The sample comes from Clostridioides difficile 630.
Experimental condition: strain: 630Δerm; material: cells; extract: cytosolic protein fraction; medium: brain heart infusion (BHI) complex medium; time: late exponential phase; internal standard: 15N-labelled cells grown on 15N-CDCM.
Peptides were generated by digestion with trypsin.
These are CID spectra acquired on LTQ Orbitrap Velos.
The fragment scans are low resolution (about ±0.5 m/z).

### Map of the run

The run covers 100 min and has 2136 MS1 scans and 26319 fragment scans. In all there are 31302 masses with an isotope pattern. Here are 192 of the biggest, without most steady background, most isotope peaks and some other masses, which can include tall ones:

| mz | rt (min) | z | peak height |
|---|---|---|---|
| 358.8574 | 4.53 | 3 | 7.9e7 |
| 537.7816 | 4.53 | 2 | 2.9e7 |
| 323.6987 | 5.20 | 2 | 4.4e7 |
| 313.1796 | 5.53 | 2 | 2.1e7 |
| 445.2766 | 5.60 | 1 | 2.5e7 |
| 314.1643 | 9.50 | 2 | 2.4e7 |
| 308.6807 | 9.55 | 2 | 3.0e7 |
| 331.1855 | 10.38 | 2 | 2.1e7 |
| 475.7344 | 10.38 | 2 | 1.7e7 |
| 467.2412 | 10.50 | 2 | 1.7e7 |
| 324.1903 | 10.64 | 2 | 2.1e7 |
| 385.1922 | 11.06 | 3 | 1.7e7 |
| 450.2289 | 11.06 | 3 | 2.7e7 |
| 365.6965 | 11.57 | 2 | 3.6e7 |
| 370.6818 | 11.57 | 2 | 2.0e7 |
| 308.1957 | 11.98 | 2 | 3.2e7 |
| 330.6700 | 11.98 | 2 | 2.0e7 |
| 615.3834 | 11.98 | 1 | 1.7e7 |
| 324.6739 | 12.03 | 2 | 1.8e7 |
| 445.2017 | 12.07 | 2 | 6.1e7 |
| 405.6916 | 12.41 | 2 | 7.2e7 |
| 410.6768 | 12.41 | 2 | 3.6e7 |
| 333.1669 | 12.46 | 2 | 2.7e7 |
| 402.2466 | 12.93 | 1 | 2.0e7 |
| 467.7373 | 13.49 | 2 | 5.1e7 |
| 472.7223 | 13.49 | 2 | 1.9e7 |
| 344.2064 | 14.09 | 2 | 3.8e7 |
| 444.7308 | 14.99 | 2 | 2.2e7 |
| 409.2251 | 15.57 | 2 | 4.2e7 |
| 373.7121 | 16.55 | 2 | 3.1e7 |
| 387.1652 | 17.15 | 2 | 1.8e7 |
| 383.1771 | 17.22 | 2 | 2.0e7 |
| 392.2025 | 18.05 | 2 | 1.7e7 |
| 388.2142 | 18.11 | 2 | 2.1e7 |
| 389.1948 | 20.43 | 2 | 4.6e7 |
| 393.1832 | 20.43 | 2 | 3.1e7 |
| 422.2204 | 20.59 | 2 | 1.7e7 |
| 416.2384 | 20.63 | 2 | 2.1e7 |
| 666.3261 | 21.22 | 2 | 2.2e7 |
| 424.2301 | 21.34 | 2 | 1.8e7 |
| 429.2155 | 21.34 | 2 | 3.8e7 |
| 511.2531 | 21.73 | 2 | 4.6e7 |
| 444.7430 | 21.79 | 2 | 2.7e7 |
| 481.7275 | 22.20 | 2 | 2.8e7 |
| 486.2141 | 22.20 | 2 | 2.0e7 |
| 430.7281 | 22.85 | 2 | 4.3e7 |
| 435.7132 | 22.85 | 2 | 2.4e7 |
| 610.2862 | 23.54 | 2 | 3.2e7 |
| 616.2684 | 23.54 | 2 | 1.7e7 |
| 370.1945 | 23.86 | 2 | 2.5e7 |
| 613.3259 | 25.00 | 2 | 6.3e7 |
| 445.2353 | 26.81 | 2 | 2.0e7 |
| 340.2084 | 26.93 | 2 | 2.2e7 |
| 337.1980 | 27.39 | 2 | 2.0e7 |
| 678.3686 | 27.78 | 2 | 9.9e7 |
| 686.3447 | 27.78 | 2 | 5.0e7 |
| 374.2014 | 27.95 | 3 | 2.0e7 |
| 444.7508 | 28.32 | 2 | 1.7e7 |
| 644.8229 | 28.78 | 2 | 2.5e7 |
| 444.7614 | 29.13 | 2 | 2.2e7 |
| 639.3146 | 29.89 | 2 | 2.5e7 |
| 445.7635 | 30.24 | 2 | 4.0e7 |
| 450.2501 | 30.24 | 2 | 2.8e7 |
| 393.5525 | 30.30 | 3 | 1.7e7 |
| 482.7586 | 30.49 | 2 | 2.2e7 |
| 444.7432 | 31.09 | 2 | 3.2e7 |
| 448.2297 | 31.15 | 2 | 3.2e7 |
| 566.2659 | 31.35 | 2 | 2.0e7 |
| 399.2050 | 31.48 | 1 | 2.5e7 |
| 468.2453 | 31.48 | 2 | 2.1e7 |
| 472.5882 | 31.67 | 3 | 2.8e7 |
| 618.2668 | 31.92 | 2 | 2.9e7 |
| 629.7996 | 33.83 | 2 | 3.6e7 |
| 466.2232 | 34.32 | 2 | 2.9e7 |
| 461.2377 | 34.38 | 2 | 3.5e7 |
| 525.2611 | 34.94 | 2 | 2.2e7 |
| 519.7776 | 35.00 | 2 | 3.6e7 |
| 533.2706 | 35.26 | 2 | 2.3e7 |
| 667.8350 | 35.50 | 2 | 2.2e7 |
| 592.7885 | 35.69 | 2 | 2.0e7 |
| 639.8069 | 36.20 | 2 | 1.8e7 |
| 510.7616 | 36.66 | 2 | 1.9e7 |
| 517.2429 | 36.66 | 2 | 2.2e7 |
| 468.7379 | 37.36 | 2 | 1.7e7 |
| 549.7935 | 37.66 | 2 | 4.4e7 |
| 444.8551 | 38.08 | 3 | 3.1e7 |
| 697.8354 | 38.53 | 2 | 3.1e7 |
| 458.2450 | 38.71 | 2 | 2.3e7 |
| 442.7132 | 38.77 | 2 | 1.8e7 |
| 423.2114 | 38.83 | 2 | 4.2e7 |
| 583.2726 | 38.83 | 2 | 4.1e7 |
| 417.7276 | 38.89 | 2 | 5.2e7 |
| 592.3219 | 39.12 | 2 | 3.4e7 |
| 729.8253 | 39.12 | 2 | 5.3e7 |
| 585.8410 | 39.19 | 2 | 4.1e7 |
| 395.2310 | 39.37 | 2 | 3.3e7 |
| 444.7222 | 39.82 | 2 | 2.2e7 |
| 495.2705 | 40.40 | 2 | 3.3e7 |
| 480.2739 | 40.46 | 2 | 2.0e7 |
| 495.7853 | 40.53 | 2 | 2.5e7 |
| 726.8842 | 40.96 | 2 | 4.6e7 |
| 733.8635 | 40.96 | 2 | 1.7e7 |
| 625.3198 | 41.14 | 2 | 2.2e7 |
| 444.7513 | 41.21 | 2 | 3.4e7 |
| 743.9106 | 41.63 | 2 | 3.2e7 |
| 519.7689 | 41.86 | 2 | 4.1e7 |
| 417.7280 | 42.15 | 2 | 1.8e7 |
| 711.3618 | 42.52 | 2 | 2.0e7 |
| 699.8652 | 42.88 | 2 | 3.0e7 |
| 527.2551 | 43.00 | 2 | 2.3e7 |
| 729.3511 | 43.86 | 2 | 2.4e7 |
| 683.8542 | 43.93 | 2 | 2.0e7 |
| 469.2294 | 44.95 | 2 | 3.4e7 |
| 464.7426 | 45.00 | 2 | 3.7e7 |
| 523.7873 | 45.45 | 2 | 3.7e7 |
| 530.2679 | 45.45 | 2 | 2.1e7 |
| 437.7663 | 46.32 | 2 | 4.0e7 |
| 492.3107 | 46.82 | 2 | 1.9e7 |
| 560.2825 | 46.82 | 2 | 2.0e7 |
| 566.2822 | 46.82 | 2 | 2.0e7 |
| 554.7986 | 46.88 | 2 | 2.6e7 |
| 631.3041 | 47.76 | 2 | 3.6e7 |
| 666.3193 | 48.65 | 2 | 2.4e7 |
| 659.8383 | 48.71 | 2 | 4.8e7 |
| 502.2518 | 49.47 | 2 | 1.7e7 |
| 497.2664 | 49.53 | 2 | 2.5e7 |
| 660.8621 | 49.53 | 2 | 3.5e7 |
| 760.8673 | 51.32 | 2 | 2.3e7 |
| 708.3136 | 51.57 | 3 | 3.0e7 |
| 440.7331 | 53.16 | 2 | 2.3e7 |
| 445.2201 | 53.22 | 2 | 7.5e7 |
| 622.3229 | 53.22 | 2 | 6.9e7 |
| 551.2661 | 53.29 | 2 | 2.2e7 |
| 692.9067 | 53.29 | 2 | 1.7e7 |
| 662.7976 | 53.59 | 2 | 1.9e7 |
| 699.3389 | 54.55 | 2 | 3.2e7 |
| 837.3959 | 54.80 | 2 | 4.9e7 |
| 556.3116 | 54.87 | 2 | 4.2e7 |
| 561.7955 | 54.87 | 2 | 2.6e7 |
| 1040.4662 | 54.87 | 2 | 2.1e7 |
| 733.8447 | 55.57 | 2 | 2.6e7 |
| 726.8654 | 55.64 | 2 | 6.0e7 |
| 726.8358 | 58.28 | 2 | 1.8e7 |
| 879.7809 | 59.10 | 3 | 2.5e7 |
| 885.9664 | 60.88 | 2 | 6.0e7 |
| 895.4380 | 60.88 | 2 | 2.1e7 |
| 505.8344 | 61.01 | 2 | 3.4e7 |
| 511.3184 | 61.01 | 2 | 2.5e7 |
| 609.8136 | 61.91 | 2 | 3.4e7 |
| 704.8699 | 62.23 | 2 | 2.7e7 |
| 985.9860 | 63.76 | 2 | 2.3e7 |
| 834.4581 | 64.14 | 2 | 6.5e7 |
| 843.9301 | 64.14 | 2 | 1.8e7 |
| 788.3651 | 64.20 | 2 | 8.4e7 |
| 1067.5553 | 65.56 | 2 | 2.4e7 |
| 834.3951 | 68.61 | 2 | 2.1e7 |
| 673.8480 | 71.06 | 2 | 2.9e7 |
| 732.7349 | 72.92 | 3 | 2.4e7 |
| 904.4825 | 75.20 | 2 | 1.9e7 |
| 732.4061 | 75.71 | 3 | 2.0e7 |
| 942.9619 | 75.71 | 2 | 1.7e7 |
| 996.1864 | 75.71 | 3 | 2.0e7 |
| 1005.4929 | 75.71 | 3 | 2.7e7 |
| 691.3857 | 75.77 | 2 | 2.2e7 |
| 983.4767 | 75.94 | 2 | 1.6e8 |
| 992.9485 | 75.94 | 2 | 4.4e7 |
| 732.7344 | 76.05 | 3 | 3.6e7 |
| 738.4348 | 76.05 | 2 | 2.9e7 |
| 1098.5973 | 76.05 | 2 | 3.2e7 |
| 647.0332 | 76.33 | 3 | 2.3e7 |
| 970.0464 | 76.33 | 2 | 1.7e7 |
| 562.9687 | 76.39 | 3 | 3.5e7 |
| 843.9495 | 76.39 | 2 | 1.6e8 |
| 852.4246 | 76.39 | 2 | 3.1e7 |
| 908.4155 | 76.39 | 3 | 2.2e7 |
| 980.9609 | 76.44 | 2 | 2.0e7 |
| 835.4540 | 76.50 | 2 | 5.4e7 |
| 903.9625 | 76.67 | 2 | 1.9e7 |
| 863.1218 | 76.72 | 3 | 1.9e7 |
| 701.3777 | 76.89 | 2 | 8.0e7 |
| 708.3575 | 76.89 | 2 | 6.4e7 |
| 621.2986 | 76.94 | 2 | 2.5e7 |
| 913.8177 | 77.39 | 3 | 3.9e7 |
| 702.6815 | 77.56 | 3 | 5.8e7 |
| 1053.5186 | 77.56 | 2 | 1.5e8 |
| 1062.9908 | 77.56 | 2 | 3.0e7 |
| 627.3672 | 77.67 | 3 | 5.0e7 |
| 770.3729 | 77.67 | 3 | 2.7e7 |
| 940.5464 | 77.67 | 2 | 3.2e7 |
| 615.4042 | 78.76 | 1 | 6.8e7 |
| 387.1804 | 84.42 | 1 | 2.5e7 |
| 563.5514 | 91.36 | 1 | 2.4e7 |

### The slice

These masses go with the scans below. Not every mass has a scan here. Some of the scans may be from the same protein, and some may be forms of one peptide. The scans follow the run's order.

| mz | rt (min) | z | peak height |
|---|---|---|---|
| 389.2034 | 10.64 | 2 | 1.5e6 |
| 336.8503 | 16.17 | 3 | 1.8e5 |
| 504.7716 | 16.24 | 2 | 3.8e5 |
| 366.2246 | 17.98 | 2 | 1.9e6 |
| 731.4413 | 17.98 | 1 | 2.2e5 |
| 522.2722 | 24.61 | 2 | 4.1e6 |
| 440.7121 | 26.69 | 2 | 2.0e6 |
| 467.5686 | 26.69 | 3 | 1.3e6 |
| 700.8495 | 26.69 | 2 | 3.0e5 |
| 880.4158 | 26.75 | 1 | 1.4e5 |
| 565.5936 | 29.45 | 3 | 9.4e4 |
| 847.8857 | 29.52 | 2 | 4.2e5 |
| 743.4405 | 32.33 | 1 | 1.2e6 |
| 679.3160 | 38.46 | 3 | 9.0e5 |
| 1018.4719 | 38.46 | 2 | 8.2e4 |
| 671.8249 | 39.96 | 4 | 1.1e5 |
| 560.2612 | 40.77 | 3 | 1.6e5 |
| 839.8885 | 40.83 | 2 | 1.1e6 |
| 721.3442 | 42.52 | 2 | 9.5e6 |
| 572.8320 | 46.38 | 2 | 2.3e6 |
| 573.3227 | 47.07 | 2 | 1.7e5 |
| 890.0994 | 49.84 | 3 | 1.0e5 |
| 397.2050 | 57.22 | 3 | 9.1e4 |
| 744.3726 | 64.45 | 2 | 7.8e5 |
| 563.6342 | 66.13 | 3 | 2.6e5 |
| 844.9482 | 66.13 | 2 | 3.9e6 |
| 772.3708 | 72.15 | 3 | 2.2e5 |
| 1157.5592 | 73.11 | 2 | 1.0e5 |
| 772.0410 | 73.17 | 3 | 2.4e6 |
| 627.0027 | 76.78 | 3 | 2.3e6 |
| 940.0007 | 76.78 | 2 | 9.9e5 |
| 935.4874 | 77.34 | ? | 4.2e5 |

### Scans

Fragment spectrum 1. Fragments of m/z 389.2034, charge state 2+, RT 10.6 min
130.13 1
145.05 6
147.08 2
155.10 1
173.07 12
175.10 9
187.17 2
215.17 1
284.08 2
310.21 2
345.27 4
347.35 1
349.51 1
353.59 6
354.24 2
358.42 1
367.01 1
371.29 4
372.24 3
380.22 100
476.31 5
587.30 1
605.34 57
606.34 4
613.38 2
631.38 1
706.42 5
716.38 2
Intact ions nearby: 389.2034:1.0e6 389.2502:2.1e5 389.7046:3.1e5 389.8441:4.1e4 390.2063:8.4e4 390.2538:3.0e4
Likeliest peptide: ATEETVK
Confidence: 0.99
Source protein: Coenzyme F420:L-glutamate ligase-like domain-containing protein (CD630_19530, Q187R2)
Fragment ions:
| m/z | ion |
|---|---|
| 145.05 | a2 |
| 147.08 | y1 |
| 173.07 | b2 |
| 284.08 | b3-H2O |
| 353.59 | y6++ |
| 380.22 | p-H2O++ |
| 476.31 | y4 |
| 605.34 | y5 |
| 606.34 | y5 M+1 |
| 706.42 | y6 |

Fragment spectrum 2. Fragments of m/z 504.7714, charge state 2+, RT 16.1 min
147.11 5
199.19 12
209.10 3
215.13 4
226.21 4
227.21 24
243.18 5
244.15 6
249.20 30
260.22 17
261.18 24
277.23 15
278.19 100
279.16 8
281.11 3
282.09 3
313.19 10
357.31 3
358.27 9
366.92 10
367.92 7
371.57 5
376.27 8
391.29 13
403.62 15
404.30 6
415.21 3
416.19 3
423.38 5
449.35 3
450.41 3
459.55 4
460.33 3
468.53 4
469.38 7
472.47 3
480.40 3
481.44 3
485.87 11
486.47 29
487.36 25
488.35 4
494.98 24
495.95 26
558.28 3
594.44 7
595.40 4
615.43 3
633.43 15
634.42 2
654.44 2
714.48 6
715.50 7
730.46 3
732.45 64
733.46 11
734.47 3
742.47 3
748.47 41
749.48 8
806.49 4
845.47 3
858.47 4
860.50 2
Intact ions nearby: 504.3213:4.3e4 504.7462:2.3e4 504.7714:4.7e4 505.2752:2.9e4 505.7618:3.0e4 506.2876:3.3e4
Likeliest peptide: YIVEKDNK
Confidence: 0.99
Source protein: Coenzyme F420:L-glutamate ligase-like domain-containing protein (CD630_19530, Q187R2)
Fragment ions:
| m/z | ion |
|---|---|
| 147.11 | y1 |
| 243.18 | y2-H2O |
| 249.20 | a2 |
| 260.22 | b2-NH3 |
| 261.18 | y2 |
| 277.23 | b2 |
| 358.27 | b3-H2O or y3-H2O |
| 366.92 | y6++ |
| 495.95 | p-H2O++ |
| 633.43 | y5 or b5 |
| 714.48 | y6-H2O |
| 715.50 | y6-NH3 |
| 730.46 | b6-H2O |
| 732.45 | y6 |
| 733.46 | y6 M+1 |
| 748.47 | b6 |
| 749.48 | b6 M+1 |

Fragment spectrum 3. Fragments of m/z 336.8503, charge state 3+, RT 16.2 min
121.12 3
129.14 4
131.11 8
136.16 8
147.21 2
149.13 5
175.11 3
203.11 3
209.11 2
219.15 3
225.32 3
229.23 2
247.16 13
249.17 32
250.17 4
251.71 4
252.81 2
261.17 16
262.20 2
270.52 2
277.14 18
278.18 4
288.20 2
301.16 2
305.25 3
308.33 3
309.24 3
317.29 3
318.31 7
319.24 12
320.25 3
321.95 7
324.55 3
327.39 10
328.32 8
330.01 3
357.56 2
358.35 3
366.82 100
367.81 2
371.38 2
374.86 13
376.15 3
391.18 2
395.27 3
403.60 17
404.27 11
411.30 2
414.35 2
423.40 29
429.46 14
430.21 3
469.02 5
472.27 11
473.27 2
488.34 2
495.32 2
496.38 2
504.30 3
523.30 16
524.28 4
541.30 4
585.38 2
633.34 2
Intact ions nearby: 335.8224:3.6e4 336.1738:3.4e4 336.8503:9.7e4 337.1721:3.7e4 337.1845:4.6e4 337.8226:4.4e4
The same neutral mass as scan 2, in a different charge state and at about the same time. Recurring here: scan 2's b2, y1, y2 and y6++.
Likeliest peptide: YIVEKDNK
Confidence: 0.99
Source protein: Coenzyme F420:L-glutamate ligase-like domain-containing protein (CD630_19530, Q187R2)
Fragment ions:
| m/z | ion |
|---|---|
| 147.21 | y1 |
| 249.17 | a2 |
| 261.17 | y2 |
| 277.14 | b2 |
| 366.82 | y6++ |
| 374.86 | b6++ |
| 423.40 | y7++ |
| 504.30 | y4 |

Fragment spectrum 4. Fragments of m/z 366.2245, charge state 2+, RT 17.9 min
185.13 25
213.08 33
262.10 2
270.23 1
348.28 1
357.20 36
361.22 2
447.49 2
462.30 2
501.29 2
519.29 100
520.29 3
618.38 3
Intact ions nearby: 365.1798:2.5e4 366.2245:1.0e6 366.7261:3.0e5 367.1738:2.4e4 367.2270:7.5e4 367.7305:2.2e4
Likeliest peptide: LVGTVSR
Confidence: 0.99
Source protein: Coenzyme F420:L-glutamate ligase-like domain-containing protein (CD630_19530, Q187R2)
Fragment ions:
| m/z | ion |
|---|---|
| 185.13 | a2 |
| 213.08 | b2 |
| 262.10 | y2 |
| 270.23 | b3 |
| 357.20 | p-H2O++ |
| 361.22 | y3 |
| 501.29 | y5-H2O |
| 519.29 | y5 |
| 520.29 | y5 M+1 |
| 618.38 | y6 |

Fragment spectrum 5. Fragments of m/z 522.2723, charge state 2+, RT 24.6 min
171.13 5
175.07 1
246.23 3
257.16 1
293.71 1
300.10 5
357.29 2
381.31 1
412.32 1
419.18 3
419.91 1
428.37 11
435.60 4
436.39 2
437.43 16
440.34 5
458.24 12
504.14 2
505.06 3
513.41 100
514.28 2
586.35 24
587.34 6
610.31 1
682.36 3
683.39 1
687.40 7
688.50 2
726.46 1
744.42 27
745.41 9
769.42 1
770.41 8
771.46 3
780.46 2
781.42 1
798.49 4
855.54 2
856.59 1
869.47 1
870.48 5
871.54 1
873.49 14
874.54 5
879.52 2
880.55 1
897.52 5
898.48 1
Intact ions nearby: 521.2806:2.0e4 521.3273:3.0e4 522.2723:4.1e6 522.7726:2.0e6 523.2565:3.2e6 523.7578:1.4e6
Likeliest peptide: GLEGTPNEVK
Confidence: 0.99
Source protein: Coenzyme F420:L-glutamate ligase-like domain-containing protein (CD630_19530, Q187R2)
Fragment ions:
| m/z | ion |
|---|---|
| 171.13 | b2 |
| 246.23 | y2 |
| 300.10 | b3 |
| 428.37 | y8-H2O++ |
| 437.43 | y8++ |
| 440.34 | b5-H2O |
| 458.24 | b5 |
| 513.41 | p-H2O++ |
| 586.35 | y5 |
| 587.34 | y5 M+1 |
| 687.40 | y6 |
| 688.50 | y6 M+1 |
| 744.42 | y7 |
| 745.41 | y7 M+1 |
| 770.41 | a8 |
| 780.46 | b8-H2O |
| 798.49 | b8 |
| 855.54 | y8-H2O |
| 856.59 | y8-H2O M+1 |
| 873.49 | y8 |
| 874.54 | y8 M+1 |
| 897.52 | b9 |
| 898.48 | b9 M+1 |

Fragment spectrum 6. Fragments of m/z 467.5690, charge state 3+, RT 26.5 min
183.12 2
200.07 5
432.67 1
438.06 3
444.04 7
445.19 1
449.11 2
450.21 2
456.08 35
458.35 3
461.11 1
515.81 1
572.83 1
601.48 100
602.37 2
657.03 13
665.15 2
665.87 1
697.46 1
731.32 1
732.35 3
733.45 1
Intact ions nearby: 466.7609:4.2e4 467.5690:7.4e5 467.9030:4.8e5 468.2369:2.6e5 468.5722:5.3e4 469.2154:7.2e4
Likeliest peptide: AQGNYAHVDNIAK
Confidence: 0.90
Source protein: Coenzyme F420:L-glutamate ligase-like domain-containing protein (CD630_19530, Q187R2)
Fragment ions:
| m/z | ion |
|---|---|
| 183.12 | b2-NH3 |
| 200.07 | b2 |
| 444.04 | y12+++ |
| 601.48 | y11++ |

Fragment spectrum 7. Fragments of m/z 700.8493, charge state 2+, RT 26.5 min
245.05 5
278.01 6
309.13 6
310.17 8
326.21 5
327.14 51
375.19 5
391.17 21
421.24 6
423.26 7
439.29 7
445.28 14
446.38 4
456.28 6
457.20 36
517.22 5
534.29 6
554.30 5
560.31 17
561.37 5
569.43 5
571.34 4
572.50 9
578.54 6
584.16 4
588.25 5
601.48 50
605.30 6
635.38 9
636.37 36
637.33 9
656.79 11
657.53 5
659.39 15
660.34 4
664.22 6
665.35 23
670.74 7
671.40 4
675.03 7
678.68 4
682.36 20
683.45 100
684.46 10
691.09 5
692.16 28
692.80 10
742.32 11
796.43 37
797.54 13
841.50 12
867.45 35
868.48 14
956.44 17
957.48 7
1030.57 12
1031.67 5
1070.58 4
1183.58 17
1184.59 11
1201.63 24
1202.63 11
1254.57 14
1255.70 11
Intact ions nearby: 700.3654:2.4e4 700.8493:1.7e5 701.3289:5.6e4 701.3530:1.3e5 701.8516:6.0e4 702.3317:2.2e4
Likeliest peptide: AQGNYAHVDNIAK
Confidence: 0.99
Source protein: Coenzyme F420:L-glutamate ligase-like domain-containing protein (CD630_19530, Q187R2)
Fragment ions:
| m/z | ion |
|---|---|
| 421.24 | b8++ |
| 445.28 | y4 |
| 446.38 | y4 M+1 |
| 517.22 | b5-NH3 |
| 534.29 | b5 |
| 560.31 | y5 |
| 561.37 | y5 M+1 |
| 588.25 | b6-NH3 |
| 601.48 | y11++ |
| 605.30 | b6 |
| 659.39 | y6 |
| 660.34 | y6 M+1 |
| 665.35 | y12++ |
| 692.16 | p-H2O++ |
| 692.80 | p-NH3++ |
| 742.32 | b7 |
| 796.43 | y7 |
| 797.54 | y7 M+1 |
| 841.50 | b8 |
| 867.45 | y8 |
| 868.48 | y8 M+1 |
| 956.44 | b9 |
| 957.48 | b9 M+1 |
| 1030.57 | y9 |
| 1031.67 | y9 M+1 |
| 1070.58 | b10 |
| 1183.58 | b11 |
| 1201.63 | y11 |
| 1202.63 | y11 M+1 |
| 1254.57 | b12 |
| 1255.70 | b12 M+1 |

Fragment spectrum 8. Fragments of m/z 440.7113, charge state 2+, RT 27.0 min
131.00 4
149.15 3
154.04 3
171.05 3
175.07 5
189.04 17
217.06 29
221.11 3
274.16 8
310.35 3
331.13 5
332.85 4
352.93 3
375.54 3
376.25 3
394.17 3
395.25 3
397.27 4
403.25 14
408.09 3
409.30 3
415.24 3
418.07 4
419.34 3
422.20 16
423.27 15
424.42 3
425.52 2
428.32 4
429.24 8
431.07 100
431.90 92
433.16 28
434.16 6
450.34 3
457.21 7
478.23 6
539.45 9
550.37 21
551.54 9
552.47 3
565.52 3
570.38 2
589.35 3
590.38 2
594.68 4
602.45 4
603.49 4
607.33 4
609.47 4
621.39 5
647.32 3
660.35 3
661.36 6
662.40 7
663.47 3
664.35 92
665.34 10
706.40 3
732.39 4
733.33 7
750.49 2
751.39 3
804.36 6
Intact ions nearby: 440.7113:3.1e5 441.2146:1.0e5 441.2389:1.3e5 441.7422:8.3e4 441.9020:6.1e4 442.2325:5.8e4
Likeliest peptide: SENFEVR
Confidence: 0.99
Source protein: Coenzyme F420:L-glutamate ligase-like domain-containing protein (CD630_19530, Q187R2)
Fragment ions:
| m/z | ion |
|---|---|
| 175.07 | y1 |
| 189.04 | a2 |
| 217.06 | b2 |
| 274.16 | y2 |
| 331.13 | b3 |
| 403.25 | y3 |
| 478.23 | b4 |
| 550.37 | y4 |
| 551.54 | y4 M+1 |
| 607.33 | b5 |
| 647.32 | y5-NH3 |
| 664.35 | y5 |
| 665.34 | y5 M+1 |
| 706.40 | b6 |

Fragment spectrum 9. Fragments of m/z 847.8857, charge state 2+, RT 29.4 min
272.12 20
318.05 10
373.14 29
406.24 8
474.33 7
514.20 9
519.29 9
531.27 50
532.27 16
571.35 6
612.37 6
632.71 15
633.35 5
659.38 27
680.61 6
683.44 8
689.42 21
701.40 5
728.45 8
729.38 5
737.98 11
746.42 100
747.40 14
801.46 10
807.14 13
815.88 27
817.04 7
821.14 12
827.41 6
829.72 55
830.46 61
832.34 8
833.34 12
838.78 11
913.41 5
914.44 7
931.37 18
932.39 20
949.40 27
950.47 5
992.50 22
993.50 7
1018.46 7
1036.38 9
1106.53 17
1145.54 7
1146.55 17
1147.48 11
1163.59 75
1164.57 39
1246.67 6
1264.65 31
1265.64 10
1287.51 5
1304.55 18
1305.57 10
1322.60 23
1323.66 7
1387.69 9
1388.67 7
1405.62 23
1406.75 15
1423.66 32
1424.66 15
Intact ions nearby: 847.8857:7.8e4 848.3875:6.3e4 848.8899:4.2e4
Likeliest peptide: SDDLTGNM[+15.9949]VSQGTTPR
Confidence: 0.99
Source protein: Coenzyme F420:L-glutamate ligase-like domain-containing protein (CD630_19530, Q187R2)
Fragment ions:
| m/z | ion |
|---|---|
| 272.12 | y2 |
| 318.05 | b3 |
| 373.14 | y3 |
| 474.33 | y4 |
| 514.20 | b5-H2O |
| 531.27 | y5 |
| 532.27 | b5 |
| 571.35 | b6-H2O |
| 659.38 | y6 |
| 689.42 | y13++ |
| 728.45 | y7-H2O |
| 737.98 | y14-H2O++ |
| 746.42 | y7 |
| 747.40 | y7 M+1 |
| 827.41 | y8-H2O |
| 832.34 | b8-H2O |
| 833.34 | b8-NH3 |
| 838.78 | p-H2O++ |
| 931.37 | b9-H2O |
| 932.39 | b9-NH3 |
| 949.40 | b9 |
| 950.47 | b9 M+1 |
| 992.50 | y9 |
| 993.50 | y9 M+1 |
| 1018.46 | b10-H2O |
| 1036.38 | b10 |
| 1106.53 | y10 |
| 1145.54 | y11-H2O |
| 1146.55 | b11-H2O or y11-NH3 |
| 1163.59 | y11 |
| 1246.67 | y12-H2O |
| 1264.65 | y12 |
| 1265.64 | y12 M+1 |
| 1304.55 | b13-H2O |
| 1322.60 | b13 |
| 1323.66 | b13 M+1 |
| 1405.62 | b14-H2O |
| 1406.75 | b14-H2O M+1 |
| 1423.66 | b14 |
| 1424.66 | b14 M+1 |

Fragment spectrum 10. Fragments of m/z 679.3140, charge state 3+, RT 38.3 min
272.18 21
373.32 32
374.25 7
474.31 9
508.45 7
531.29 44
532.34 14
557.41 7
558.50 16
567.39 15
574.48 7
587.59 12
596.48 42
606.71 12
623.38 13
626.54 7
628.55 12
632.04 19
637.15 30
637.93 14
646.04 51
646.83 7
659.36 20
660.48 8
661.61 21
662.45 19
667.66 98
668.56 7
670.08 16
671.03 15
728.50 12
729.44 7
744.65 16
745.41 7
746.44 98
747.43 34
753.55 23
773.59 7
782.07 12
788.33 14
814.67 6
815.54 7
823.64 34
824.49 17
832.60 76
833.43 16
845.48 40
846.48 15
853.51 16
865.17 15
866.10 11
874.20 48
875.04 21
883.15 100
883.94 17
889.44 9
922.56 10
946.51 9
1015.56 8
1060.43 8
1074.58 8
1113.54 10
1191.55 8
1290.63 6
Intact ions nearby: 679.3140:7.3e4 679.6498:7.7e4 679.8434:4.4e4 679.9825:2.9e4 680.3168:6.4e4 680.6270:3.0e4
Relative to scan 9, this peptide measures about 341.16 Da heavier. Recurring here: that scan's y2, y3, y4, y5, y6 and y7. Shifted by that mass: that scan's b9 to 1290.63 (b12 here).
Likeliest peptide: DNKSDDLTGNMVSQGTTPR
Confidence: 0.99
Source protein: Coenzyme F420:L-glutamate ligase-like domain-containing protein (CD630_19530, Q187R2)
Fragment ions:
| m/z | ion |
|---|---|
| 272.18 | y2 |
| 373.32 | y3 |
| 374.25 | y3 M+1 |
| 474.31 | y4 |
| 531.29 | y5 |
| 532.34 | y5 M+1 |
| 574.48 | y11++ |
| 596.48 | b11++ |
| 646.04 | b12++ |
| 659.36 | y6 |
| 660.48 | y6 M+1 |
| 746.44 | y7 |
| 747.43 | y7 M+1 |
| 753.55 | b14++ |
| 782.07 | b15++ |
| 788.33 | b7 |
| 832.60 | b16++ |
| 845.48 | y8 |
| 846.48 | y8 M+1 |
| 883.15 | b17++ |
| 889.44 | b8 |
| 922.56 | b18-H2O++ |
| 946.51 | b9 |
| 1060.43 | b10 |
| 1191.55 | b11 |
| 1290.63 | b12 |

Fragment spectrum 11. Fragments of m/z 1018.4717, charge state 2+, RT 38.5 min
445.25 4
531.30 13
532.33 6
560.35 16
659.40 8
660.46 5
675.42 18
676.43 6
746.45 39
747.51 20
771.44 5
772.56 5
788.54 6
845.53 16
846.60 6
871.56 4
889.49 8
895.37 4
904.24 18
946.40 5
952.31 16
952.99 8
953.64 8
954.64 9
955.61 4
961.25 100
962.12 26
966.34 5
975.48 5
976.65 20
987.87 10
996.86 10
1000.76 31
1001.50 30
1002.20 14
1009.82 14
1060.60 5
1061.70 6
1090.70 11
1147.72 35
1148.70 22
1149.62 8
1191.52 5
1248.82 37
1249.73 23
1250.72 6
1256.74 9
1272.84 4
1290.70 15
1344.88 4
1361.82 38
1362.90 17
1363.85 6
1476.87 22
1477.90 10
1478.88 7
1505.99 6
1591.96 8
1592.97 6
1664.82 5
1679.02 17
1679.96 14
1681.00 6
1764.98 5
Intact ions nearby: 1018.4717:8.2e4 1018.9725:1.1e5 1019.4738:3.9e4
Same neutral mass as scan 10, at another charge and at about the same time. Recurring here: scan 10's b8, b10, b11, b12, y5, y6, y7 and y8.
Likeliest peptide: DNKSDDLTGNMVSQGTTPR
Confidence: 0.99
Source protein: Coenzyme F420:L-glutamate ligase-like domain-containing protein (CD630_19530, Q187R2)
Fragment ions:
| m/z | ion |
|---|---|
| 445.25 | b4 |
| 531.30 | y5 |
| 560.35 | b5 |
| 659.40 | y6 |
| 675.42 | b6 |
| 676.43 | b6 M+1 |
| 746.45 | y7 |
| 747.51 | y7 M+1 |
| 771.44 | b7-NH3 |
| 788.54 | b7 |
| 845.53 | y8 |
| 846.60 | y8 M+1 |
| 871.56 | b8-H2O |
| 889.49 | b8 |
| 904.24 | y17++ |
| 952.31 | y18-H2O++ |
| 961.25 | y18++ |
| 976.65 | y9 |
| 1009.82 | p-H2O++ |
| 1060.60 | b10 |
| 1090.70 | y10 |
| 1147.72 | y11 |
| 1148.70 | y11 M+1 |
| 1191.52 | b11 |
| 1248.82 | y12 |
| 1249.73 | y12 M+1 |
| 1290.70 | b12 |
| 1344.88 | y13-NH3 |
| 1361.82 | y13 |
| 1362.90 | y13 M+1 |
| 1476.87 | y14 |
| 1477.90 | y14 M+1 |
| 1591.96 | y15 |
| 1592.97 | y15 M+1 |
| 1679.02 | y16 |
| 1679.96 | y16 M+1 |
| 1764.98 | b17 |

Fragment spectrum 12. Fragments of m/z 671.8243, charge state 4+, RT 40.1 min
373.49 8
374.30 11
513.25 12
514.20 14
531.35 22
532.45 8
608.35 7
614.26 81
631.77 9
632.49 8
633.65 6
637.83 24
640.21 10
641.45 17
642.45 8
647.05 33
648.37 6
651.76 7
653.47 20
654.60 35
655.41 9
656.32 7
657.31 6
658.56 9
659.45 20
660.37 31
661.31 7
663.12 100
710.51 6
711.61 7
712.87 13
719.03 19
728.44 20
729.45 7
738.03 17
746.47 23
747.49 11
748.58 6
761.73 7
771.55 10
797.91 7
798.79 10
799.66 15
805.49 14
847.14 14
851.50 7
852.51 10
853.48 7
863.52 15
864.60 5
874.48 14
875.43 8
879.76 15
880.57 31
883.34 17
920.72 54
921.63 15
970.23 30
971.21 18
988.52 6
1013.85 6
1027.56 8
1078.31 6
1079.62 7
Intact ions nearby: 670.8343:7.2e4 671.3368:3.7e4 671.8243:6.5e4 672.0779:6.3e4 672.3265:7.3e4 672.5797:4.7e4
Relative to scan 9, the neutral mass is about 989.51 Da heavier. The peaks in common include scan 9's y3, y5, y6 and y7.
Likeliest peptide: YIVEKDNKSDDLTGNM[+15.9949]VSQGTTPR
Confidence: 0.99
Source protein: Coenzyme F420:L-glutamate ligase-like domain-containing protein (CD630_19530, Q187R2)
Fragment ions:
| m/z | ion |
|---|---|
| 373.49 | y3 |
| 513.25 | y5-H2O |
| 531.35 | y5 |
| 532.45 | y5 M+1 |
| 614.26 | b16+++ |
| 654.60 | b11++ |
| 659.45 | y6 |
| 719.03 | b19+++ |
| 728.44 | y7-H2O |
| 738.03 | b20+++ or y14-H2O++ |
| 746.47 | y7 |
| 747.49 | y7 M+1 |
| 761.73 | b13++ |
| 847.14 | b15++ |
| 920.72 | b16++ |
| 970.23 | b17++ |
| 1013.85 | b18++ |

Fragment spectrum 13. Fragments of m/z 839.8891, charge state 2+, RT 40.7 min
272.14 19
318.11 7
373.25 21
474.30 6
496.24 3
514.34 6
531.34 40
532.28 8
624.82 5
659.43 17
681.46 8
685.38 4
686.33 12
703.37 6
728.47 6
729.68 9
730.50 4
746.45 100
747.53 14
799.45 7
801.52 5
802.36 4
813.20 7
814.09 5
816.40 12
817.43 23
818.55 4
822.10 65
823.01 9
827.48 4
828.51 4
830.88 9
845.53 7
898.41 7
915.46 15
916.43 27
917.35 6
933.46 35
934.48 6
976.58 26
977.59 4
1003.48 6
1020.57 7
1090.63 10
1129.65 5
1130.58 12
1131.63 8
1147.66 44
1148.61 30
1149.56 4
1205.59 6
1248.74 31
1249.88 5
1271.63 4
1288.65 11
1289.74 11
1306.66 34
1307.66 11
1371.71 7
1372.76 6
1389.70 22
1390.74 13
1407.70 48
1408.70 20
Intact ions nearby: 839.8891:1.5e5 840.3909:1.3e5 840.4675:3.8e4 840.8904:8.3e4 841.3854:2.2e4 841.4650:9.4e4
Relative to scan 9, the neutral mass is about 15.99 Da lighter. The peaks in common include scan 9's b3, b5, y2, y3, y4, y5, y6 and y7. Shifted by that mass: that scan's b9 to 933.46, b10 to 1020.57, b13 to 1306.66, b14 to 1407.70, y9 to 976.58.
Likeliest peptide: SDDLTGNMVSQGTTPR
Confidence: 0.99
Source protein: Coenzyme F420:L-glutamate ligase-like domain-containing protein (CD630_19530, Q187R2)
Fragment ions:
| m/z | ion |
|---|---|
| 272.14 | y2 |
| 318.11 | b3 |
| 373.25 | y3 |
| 474.30 | y4 |
| 531.34 | y5 |
| 532.28 | b5 |
| 624.82 | y12++ |
| 659.43 | y6 |
| 681.46 | y13++ |
| 685.38 | b7-H2O |
| 686.33 | b7-NH3 |
| 703.37 | b7 |
| 728.47 | y7-H2O |
| 746.45 | y7 |
| 747.53 | y7 M+1 |
| 816.40 | b8-H2O |
| 817.43 | b8-NH3 |
| 818.55 | b8-NH3 M+1 |
| 827.48 | y8-H2O |
| 828.51 | y8-NH3 |
| 830.88 | p-H2O++ |
| 845.53 | y8 |
| 915.46 | b9-H2O |
| 916.43 | b9-NH3 |
| 917.35 | b9-NH3 M+1 |
| 933.46 | b9 |
| 934.48 | b9 M+1 |
| 976.58 | y9 |
| 977.59 | y9 M+1 |
| 1003.48 | b10-NH3 |
| 1020.57 | b10 |
| 1090.63 | y10 |
| 1129.65 | y11-H2O |
| 1130.58 | b11-H2O or y11-NH3 |
| 1147.66 | y11 |
| 1205.59 | b12 |
| 1248.74 | y12 |
| 1249.88 | y12 M+1 |
| 1288.65 | b13-H2O |
| 1289.74 | b13-H2O M+1 |
| 1306.66 | b13 |
| 1307.66 | b13 M+1 |
| 1389.70 | b14-H2O |
| 1390.74 | b14-H2O M+1 |
| 1407.70 | b14 |
| 1408.70 | b14 M+1 |

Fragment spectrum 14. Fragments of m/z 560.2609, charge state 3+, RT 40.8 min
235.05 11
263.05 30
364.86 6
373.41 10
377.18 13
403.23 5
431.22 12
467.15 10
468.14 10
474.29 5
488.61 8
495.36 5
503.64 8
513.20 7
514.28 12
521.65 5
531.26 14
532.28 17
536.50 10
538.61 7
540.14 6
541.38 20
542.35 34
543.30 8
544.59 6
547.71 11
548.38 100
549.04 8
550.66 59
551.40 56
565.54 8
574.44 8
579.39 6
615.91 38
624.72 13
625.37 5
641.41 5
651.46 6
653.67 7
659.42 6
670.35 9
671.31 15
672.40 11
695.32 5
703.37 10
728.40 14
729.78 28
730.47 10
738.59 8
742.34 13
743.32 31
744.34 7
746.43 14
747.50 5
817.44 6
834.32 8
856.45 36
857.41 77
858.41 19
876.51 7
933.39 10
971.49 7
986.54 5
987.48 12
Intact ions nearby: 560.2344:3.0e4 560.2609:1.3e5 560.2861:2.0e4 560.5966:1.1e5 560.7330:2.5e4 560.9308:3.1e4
Same neutral mass as scan 13, in a different charge state and at about the same time. Shared peaks include that scan's b7, b9, y3, y4, y5, y6, y7 and y12++.
Likeliest peptide: SDDLTGNMVSQGTTPR
Confidence: 0.99
Source protein: Coenzyme F420:L-glutamate ligase-like domain-containing protein (CD630_19530, Q187R2)
Fragment ions:
| m/z | ion |
|---|---|
| 373.41 | y3 |
| 403.23 | a4 |
| 431.22 | b4 |
| 467.15 | b9++ |
| 474.29 | y4 |
| 514.28 | b5-H2O or y5-NH3 |
| 531.26 | y5 |
| 532.28 | b5 |
| 574.44 | y11++ |
| 615.91 | y12-H2O++ |
| 624.72 | y12++ |
| 641.41 | y6-H2O |
| 659.42 | y6 |
| 695.32 | b14-H2O++ |
| 703.37 | b7 |
| 728.40 | y7-H2O |
| 746.43 | y7 |
| 747.50 | y7 M+1 |
| 834.32 | b8 |
| 933.39 | b9 |

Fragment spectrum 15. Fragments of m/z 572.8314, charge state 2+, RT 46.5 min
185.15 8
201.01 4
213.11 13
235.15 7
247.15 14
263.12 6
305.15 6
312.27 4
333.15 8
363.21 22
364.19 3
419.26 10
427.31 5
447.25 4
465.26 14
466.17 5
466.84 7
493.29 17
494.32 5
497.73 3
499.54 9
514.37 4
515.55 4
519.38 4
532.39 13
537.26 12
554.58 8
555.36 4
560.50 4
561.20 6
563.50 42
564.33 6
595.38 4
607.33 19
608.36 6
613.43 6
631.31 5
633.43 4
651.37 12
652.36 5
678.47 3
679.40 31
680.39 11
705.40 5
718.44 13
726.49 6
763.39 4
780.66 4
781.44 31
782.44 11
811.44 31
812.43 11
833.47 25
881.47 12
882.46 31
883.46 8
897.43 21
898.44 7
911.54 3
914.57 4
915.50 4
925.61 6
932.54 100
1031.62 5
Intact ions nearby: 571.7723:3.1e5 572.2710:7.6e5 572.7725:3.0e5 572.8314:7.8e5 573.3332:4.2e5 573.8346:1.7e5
Likeliest peptide: IVVDSVLNASK
Confidence: 0.99
Source protein: Coenzyme F420:L-glutamate ligase-like domain-containing protein (CD630_19530, Q187R2)
Fragment ions:
| m/z | ion |
|---|---|
| 185.15 | a2 |
| 213.11 | b2 |
| 305.15 | y3 |
| 312.27 | b3 |
| 419.26 | y4 |
| 427.31 | b4 |
| 466.84 | y9++ |
| 532.39 | y5 |
| 563.50 | p-H2O++ |
| 595.38 | b6-H2O |
| 631.31 | y6 |
| 718.44 | y7 |
| 726.49 | b7 |
| 833.47 | y8 |
| 911.54 | b9 |
| 914.57 | y9-H2O |
| 915.50 | y9-NH3 |
| 932.54 | y9 |
| 1031.62 | y10 |

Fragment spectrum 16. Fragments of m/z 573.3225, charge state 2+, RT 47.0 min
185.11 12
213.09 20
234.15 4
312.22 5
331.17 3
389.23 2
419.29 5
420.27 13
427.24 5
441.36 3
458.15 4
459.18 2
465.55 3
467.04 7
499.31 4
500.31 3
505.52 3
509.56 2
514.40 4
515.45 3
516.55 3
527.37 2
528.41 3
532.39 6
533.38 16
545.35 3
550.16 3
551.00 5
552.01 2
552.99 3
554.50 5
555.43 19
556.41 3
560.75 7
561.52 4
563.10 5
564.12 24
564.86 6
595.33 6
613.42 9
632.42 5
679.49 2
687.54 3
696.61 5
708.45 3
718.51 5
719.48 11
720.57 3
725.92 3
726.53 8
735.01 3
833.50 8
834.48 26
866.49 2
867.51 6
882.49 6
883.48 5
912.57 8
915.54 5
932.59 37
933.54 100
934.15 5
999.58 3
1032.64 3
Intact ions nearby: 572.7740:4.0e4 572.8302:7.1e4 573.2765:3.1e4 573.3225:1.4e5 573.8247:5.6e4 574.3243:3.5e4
Relative to scan 15, the neutral mass is about 0.98 Da heavier. Recurring here: scan 15's b2, b3, b4 and b7.
Likeliest peptide: IVVDSVLN[+0.9840]ASK
Confidence: 0.95
Source protein: Coenzyme F420:L-glutamate ligase-like domain-containing protein (CD630_19530, Q187R2)
Fragment ions:
| m/z | ion |
|---|---|
| 185.11 | a2 |
| 213.09 | b2 |
| 234.15 | y2 |
| 312.22 | b3 |
| 420.27 | y4 |
| 427.24 | b4 |
| 514.40 | b5 |
| 533.38 | y5 |
| 564.12 | p-H2O++ |
| 595.33 | b6-H2O |
| 613.42 | b6 |
| 632.42 | y6 |
| 708.45 | b7-H2O |
| 719.48 | y7 |
| 720.57 | y7 M+1 |
| 726.53 | b7 |
| 834.48 | y8 |
| 912.57 | b9 |
| 915.54 | y9-H2O |
| 933.54 | y9 |
| 999.58 | b10 |
| 1032.64 | y10 |

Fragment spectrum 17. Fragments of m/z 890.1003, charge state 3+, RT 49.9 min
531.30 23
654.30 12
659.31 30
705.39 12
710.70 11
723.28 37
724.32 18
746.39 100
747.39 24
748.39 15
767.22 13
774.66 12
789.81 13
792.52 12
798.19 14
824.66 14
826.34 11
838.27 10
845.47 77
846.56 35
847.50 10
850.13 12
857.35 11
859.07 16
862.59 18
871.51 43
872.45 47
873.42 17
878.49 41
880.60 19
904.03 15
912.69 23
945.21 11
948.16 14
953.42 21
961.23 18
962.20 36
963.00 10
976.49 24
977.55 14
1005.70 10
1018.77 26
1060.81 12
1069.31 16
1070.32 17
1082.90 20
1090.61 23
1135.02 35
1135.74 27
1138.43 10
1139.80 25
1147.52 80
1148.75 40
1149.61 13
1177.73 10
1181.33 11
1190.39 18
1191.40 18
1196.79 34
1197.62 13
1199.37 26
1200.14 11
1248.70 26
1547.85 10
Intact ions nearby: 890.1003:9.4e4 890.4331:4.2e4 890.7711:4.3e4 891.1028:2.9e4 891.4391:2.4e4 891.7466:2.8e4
Against scan 12, the neutral mass is about 15.99 Da lighter. The peaks in common include that scan's b11++, y5, y6 and y7. Shifted by that mass, divided by the ion's charge: scan 12's b16++ to 912.69, b17++ to 962.20, b18++ to 1005.70.
Likeliest peptide: YIVEKDNKSDDLTGNMVSQGTTPR
Confidence: 0.99
Source protein: Coenzyme F420:L-glutamate ligase-like domain-containing protein (CD630_19530, Q187R2)
Fragment ions:
| m/z | ion |
|---|---|
| 531.30 | y5 |
| 654.30 | b11++ |
| 659.31 | y6 |
| 746.39 | y7 |
| 747.39 | y7 M+1 |
| 789.81 | b14++ |
| 845.47 | y8 |
| 846.56 | y8 M+1 |
| 912.69 | b16++ |
| 961.23 | y18++ |
| 962.20 | b17++ |
| 976.49 | y9 |
| 977.55 | y9 M+1 |
| 1005.70 | b18++ |
| 1018.77 | y19++ |
| 1090.61 | y10 |
| 1147.52 | y11 |
| 1196.79 | y22++ |
| 1199.37 | b22++ |
| 1248.70 | y12 |

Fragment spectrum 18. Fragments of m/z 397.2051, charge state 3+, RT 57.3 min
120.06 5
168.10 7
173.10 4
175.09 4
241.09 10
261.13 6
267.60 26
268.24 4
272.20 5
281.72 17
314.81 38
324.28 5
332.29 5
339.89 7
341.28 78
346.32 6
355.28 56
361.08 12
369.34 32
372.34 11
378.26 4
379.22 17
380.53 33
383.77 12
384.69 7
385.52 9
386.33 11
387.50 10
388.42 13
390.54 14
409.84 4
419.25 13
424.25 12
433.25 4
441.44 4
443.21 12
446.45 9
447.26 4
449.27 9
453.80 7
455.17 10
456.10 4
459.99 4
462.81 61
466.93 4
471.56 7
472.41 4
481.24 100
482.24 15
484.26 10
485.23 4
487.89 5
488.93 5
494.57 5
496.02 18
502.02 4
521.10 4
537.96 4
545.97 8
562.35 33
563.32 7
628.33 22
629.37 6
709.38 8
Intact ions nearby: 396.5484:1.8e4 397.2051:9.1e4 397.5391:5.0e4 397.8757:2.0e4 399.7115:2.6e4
Likeliest peptide: YRELFGYNK
Confidence: 0.99
Source protein: Coenzyme F420:L-glutamate ligase-like domain-containing protein (CD630_19530, Q187R2)
Fragment ions:
| m/z | ion |
|---|---|
| 120.06 | imm F |
| 241.09 | y4++ |
| 261.13 | y2 |
| 281.72 | b4++ |
| 314.81 | y5++ |
| 355.28 | b5++ |
| 383.77 | b6++ |
| 424.25 | y3 |
| 449.27 | b3 |
| 481.24 | y4 |
| 482.24 | y4 M+1 |
| 562.35 | b4 |
| 563.32 | b4 M+1 |
| 628.33 | y5 |
| 629.37 | y5 M+1 |
| 709.38 | b5 |

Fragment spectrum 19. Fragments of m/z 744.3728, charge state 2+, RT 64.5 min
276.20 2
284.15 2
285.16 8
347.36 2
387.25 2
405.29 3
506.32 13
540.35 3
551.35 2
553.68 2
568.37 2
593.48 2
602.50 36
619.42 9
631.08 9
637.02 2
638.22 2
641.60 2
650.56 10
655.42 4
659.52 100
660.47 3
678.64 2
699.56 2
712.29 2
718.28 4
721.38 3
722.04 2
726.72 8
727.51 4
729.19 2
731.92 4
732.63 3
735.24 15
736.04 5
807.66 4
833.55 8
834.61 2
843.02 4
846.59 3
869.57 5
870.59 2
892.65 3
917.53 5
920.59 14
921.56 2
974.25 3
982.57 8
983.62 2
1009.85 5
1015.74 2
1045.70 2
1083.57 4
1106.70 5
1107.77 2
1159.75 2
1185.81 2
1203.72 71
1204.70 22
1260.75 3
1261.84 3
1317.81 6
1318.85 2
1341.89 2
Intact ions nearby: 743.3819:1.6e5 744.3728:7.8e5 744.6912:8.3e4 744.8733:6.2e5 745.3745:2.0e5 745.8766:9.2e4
Likeliest peptide: GINPWSDVLTEEK
Confidence: 0.99
Source protein: Coenzyme F420:L-glutamate ligase-like domain-containing protein (CD630_19530, Q187R2)
Fragment ions:
| m/z | ion |
|---|---|
| 276.20 | y2 |
| 285.16 | b3 |
| 387.25 | y3-H2O |
| 405.29 | y3 |
| 506.32 | y4 |
| 540.35 | a5 |
| 551.35 | b5-NH3 |
| 568.37 | b5 |
| 602.50 | y10++ |
| 619.42 | y5 |
| 650.56 | y11-H2O++ |
| 655.42 | b6 |
| 659.52 | y11++ |
| 735.24 | p-H2O++ |
| 833.55 | y7 |
| 834.61 | y7 M+1 |
| 869.57 | b8 |
| 870.59 | b8 M+1 |
| 920.59 | y8 |
| 921.56 | y8 M+1 |
| 982.57 | b9 |
| 983.62 | b9 M+1 |
| 1083.57 | b10 |
| 1106.70 | y9 |
| 1107.77 | y9 M+1 |
| 1203.72 | y10 |
| 1204.70 | y10 M+1 |
| 1317.81 | y11 |
| 1318.85 | y11 M+1 |

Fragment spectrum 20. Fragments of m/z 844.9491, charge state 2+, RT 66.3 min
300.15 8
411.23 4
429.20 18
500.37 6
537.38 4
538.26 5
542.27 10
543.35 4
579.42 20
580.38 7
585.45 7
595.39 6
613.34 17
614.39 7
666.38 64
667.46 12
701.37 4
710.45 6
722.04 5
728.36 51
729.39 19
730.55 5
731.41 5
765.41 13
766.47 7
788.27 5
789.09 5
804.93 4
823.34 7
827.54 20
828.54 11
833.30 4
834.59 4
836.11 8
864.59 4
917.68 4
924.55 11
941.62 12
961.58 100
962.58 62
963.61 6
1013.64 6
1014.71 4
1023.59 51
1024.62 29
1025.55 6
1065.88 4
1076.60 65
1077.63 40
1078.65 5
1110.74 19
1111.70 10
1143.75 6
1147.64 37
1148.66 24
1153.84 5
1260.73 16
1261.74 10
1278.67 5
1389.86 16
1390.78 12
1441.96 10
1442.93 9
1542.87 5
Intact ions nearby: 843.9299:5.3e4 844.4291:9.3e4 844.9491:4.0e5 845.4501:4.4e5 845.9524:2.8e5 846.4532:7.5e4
Likeliest peptide: IWELADPVVSPAYTK
Confidence: 0.99
Source protein: Coenzyme F420:L-glutamate ligase-like domain-containing protein (CD630_19530, Q187R2)
Fragment ions:
| m/z | ion |
|---|---|
| 300.15 | b2 |
| 429.20 | b3 |
| 542.27 | b4 |
| 543.35 | b4 M+1 |
| 579.42 | y5 |
| 580.38 | y5 M+1 |
| 585.45 | a5 |
| 595.39 | b5-H2O |
| 613.34 | b5 |
| 614.39 | b5 M+1 |
| 666.38 | y6 |
| 667.46 | y6 M+1 |
| 710.45 | b6-H2O |
| 728.36 | b6 |
| 729.39 | b6 M+1 |
| 765.41 | y7 |
| 766.47 | y7 M+1 |
| 836.11 | p-H2O++ |
| 864.59 | y8 |
| 924.55 | b8 |
| 961.58 | y9 |
| 962.58 | y9 M+1 |
| 1023.59 | b9 |
| 1024.62 | b9 M+1 |
| 1076.60 | y10 |
| 1077.63 | y10 M+1 |
| 1110.74 | b10 |
| 1111.70 | b10 M+1 |
| 1147.64 | y11 |
| 1148.66 | y11 M+1 |
| 1260.73 | y12 |
| 1261.74 | y12 M+1 |
| 1278.67 | b12 |
| 1389.86 | y13 |
| 1390.78 | y13 M+1 |
| 1441.96 | b13 |
| 1442.93 | b13 M+1 |
| 1542.87 | b14 |

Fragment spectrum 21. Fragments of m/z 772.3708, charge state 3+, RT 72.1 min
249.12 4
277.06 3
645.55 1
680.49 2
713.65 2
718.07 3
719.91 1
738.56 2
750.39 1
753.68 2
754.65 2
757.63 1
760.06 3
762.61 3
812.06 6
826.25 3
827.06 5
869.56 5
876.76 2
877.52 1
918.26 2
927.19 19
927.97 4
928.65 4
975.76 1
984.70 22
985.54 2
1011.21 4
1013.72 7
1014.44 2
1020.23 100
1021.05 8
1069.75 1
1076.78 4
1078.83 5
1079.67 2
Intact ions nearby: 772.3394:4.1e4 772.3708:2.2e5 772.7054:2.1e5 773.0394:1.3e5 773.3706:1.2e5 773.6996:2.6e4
Likeliest peptide: YLADN[+0.9840]DFADLSGDELKEAISK
Confidence: 0.85
Source protein: Coenzyme F420:L-glutamate ligase-like domain-containing protein (CD630_19530, Q187R2)
Fragment ions:
| m/z | ion |
|---|---|
| 249.12 | a2 |
| 277.06 | b2 |
| 869.56 | y16++ |
| 927.19 | y17++ |
| 984.70 | y18++ |
| 1014.44 | y9-H2O |
| 1020.23 | y19++ |

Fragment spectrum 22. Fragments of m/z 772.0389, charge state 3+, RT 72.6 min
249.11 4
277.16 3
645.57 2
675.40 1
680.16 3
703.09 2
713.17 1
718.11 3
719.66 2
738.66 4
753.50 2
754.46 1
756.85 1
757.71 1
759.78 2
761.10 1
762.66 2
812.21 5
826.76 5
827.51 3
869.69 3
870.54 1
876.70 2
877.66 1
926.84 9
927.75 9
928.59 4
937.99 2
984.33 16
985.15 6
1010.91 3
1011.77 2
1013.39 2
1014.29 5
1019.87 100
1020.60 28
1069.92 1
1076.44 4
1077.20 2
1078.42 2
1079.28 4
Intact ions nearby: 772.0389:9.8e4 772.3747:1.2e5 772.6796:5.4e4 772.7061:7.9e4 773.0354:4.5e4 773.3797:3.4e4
Relative to scan 21, the neutral mass is about 1.00 Da lighter. Shared peaks include scan 21's b2, y16++, y17++ and y19++.
Likeliest peptide: YLADNDFADLSGDELKEAISK
Confidence: 0.99
Source protein: Coenzyme F420:L-glutamate ligase-like domain-containing protein (CD630_19530, Q187R2)
Fragment ions:
| m/z | ion |
|---|---|
| 249.11 | a2 |
| 277.16 | b2 |
| 680.16 | y19+++ |
| 703.09 | y13++ |
| 738.66 | y14++ |
| 812.21 | y15++ |
| 869.69 | y16++ |
| 926.84 | y17++ |
| 984.33 | y18++ or b18++ |
| 1019.87 | y19++ |

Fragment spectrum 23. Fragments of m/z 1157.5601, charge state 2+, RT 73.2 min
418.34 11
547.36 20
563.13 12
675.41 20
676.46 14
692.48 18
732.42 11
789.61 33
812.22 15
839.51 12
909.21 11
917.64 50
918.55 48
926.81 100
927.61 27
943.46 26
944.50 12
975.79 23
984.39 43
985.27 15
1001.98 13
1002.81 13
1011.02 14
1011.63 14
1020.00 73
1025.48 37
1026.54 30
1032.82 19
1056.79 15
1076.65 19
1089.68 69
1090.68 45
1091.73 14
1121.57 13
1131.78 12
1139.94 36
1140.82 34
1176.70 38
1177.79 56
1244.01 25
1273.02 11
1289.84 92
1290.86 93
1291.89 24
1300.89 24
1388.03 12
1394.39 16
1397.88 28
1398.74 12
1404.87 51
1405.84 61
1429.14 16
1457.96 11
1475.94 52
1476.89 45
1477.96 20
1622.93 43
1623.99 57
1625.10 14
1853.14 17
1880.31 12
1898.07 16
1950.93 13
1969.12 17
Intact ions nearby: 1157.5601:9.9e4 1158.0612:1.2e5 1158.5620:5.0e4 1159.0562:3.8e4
Likeliest peptide: YLADNDFADLSGDELKEAISK
Confidence: 0.99
Source protein: Coenzyme F420:L-glutamate ligase-like domain-containing protein (CD630_19530, Q187R2)
Fragment ions:
| m/z | ion |
|---|---|
| 418.34 | y4 |
| 547.36 | y5 |
| 675.41 | b6-NH3 or y6 |
| 692.48 | b6 |
| 812.22 | y15++ |
| 839.51 | b7 |
| 917.64 | y8 |
| 926.81 | y17++ |
| 984.39 | y18++ or b18++ |
| 1025.48 | b9 |
| 1026.54 | b9 M+1 |
| 1089.68 | y10 |
| 1090.68 | y10 M+1 |
| 1121.57 | b10-NH3 |
| 1176.70 | y11 |
| 1289.84 | y12 |
| 1290.86 | y12 M+1 |
| 1404.87 | y13 |
| 1475.94 | y14 |
| 1476.89 | y14 M+1 |
| 1622.93 | y15 |
| 1950.93 | b18-NH3 |

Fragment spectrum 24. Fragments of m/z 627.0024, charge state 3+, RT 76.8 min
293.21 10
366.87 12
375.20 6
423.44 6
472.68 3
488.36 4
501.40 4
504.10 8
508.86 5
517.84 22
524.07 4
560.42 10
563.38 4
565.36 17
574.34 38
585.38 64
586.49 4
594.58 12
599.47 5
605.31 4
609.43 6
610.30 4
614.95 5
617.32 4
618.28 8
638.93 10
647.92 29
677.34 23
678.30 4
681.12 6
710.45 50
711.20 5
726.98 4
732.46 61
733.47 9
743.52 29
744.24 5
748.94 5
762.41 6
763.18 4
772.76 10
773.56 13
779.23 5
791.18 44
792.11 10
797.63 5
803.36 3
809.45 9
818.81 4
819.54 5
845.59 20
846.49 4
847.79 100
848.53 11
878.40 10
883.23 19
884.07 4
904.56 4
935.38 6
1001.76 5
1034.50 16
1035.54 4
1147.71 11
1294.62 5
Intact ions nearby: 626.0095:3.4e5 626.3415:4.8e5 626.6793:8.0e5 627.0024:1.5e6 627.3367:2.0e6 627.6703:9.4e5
Likeliest peptide: DKFGDDTVGVIFPILSR
Confidence: 0.99
Source protein: Coenzyme F420:L-glutamate ligase-like domain-containing protein (CD630_19530, Q187R2)
Fragment ions:
| m/z | ion |
|---|---|
| 293.21 | y5++ |
| 366.87 | y6++ |
| 375.20 | y3 |
| 423.44 | y7++ |
| 488.36 | y4 |
| 501.40 | y9++ |
| 517.84 | b10++ |
| 563.38 | b5 |
| 565.36 | b11-H2O++ |
| 574.34 | b11++ |
| 585.38 | y5 |
| 586.49 | y5 M+1 |
| 638.93 | b12-H2O++ |
| 647.92 | b12++ |
| 732.46 | y6 |
| 733.47 | y6 M+1 |
| 779.23 | b7 |
| 809.45 | b15++ or y15-H2O++ |
| 845.59 | y7 |
| 846.49 | y7 M+1 |
| 878.40 | b8 |
| 935.38 | b9 |
| 1001.76 | y9 |
| 1034.50 | b10 |
| 1035.54 | b10 M+1 |
| 1147.71 | b11 |
| 1294.62 | b12 |

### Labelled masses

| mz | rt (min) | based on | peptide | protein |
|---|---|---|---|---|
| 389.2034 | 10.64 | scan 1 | ATEETVK | Coenzyme F420:L-glutamate ligase-like domain-containing protein (Q187R2) |
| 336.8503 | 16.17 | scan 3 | YIVEKDNK | Coenzyme F420:L-glutamate ligase-like domain-containing protein (Q187R2) |
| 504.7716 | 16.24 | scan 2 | YIVEKDNK | Coenzyme F420:L-glutamate ligase-like domain-containing protein (Q187R2) |
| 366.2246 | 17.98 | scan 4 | LVGTVSR | Coenzyme F420:L-glutamate ligase-like domain-containing protein (Q187R2) |
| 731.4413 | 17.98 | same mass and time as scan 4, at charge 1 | LVGTVSR | Coenzyme F420:L-glutamate ligase-like domain-containing protein (Q187R2) |
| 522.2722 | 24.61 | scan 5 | GLEGTPNEVK | Coenzyme F420:L-glutamate ligase-like domain-containing protein (Q187R2) |
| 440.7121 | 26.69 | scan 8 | SENFEVR | Coenzyme F420:L-glutamate ligase-like domain-containing protein (Q187R2) |
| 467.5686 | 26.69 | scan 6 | AQGNYAHVDNIAK | Coenzyme F420:L-glutamate ligase-like domain-containing protein (Q187R2) |
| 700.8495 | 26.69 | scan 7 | AQGNYAHVDNIAK | Coenzyme F420:L-glutamate ligase-like domain-containing protein (Q187R2) |
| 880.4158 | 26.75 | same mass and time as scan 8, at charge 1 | SENFEVR | Coenzyme F420:L-glutamate ligase-like domain-containing protein (Q187R2) |
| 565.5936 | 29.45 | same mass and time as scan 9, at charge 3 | SDDLTGNM[+15.9949]VSQGTTPR | Coenzyme F420:L-glutamate ligase-like domain-containing protein (Q187R2) |
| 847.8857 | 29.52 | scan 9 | SDDLTGNM[+15.9949]VSQGTTPR | Coenzyme F420:L-glutamate ligase-like domain-containing protein (Q187R2) |
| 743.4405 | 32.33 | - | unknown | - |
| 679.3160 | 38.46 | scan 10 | DNKSDDLTGNMVSQGTTPR | Coenzyme F420:L-glutamate ligase-like domain-containing protein (Q187R2) |
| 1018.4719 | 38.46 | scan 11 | DNKSDDLTGNMVSQGTTPR | Coenzyme F420:L-glutamate ligase-like domain-containing protein (Q187R2) |
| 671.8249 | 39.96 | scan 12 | YIVEKDNKSDDLTGNM[+15.9949]VSQGTTPR | Coenzyme F420:L-glutamate ligase-like domain-containing protein (Q187R2) |
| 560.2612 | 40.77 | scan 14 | SDDLTGNMVSQGTTPR | Coenzyme F420:L-glutamate ligase-like domain-containing protein (Q187R2) |
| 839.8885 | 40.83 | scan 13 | SDDLTGNMVSQGTTPR | Coenzyme F420:L-glutamate ligase-like domain-containing protein (Q187R2) |
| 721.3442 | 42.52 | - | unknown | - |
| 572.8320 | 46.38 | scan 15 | IVVDSVLNASK | Coenzyme F420:L-glutamate ligase-like domain-containing protein (Q187R2) |
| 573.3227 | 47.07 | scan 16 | IVVDSVLN[+0.9840]ASK | Coenzyme F420:L-glutamate ligase-like domain-containing protein (Q187R2) |
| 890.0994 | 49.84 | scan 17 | YIVEKDNKSDDLTGNMVSQGTTPR | Coenzyme F420:L-glutamate ligase-like domain-containing protein (Q187R2) |
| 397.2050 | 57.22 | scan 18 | YRELFGYNK | Coenzyme F420:L-glutamate ligase-like domain-containing protein (Q187R2) |
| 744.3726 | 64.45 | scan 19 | GINPWSDVLTEEK | Coenzyme F420:L-glutamate ligase-like domain-containing protein (Q187R2) |
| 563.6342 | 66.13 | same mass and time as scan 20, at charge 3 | IWELADPVVSPAYTK | Coenzyme F420:L-glutamate ligase-like domain-containing protein (Q187R2) |
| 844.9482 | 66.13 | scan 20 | IWELADPVVSPAYTK | Coenzyme F420:L-glutamate ligase-like domain-containing protein (Q187R2) |
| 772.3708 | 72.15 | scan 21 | YLADN[+0.9840]DFADLSGDELKEAISK | Coenzyme F420:L-glutamate ligase-like domain-containing protein (Q187R2) |
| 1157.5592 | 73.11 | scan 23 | YLADNDFADLSGDELKEAISK | Coenzyme F420:L-glutamate ligase-like domain-containing protein (Q187R2) |
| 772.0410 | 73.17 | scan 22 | YLADNDFADLSGDELKEAISK | Coenzyme F420:L-glutamate ligase-like domain-containing protein (Q187R2) |
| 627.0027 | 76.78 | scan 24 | DKFGDDTVGVIFPILSR | Coenzyme F420:L-glutamate ligase-like domain-containing protein (Q187R2) |
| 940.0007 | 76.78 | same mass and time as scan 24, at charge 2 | DKFGDDTVGVIFPILSR | Coenzyme F420:L-glutamate ligase-like domain-containing protein (Q187R2) |
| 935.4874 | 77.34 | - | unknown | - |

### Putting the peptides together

- Scans 1, 2, 3, 4, 5, 6, 7, 8, 9, 10, 11, 12, 13, 14, 15, 16, 17, 18, 19, 20, 21, 22, 23 and 24: 15 peptides of Coenzyme F420:L-glutamate ligase-like domain-containing protein (CD630_19530, Q187R2). These scans cover residues 4-10, 26-43, 58-70, 74-90, 132-153, 245-251, 293-317 and 320-364 of its 399 residues.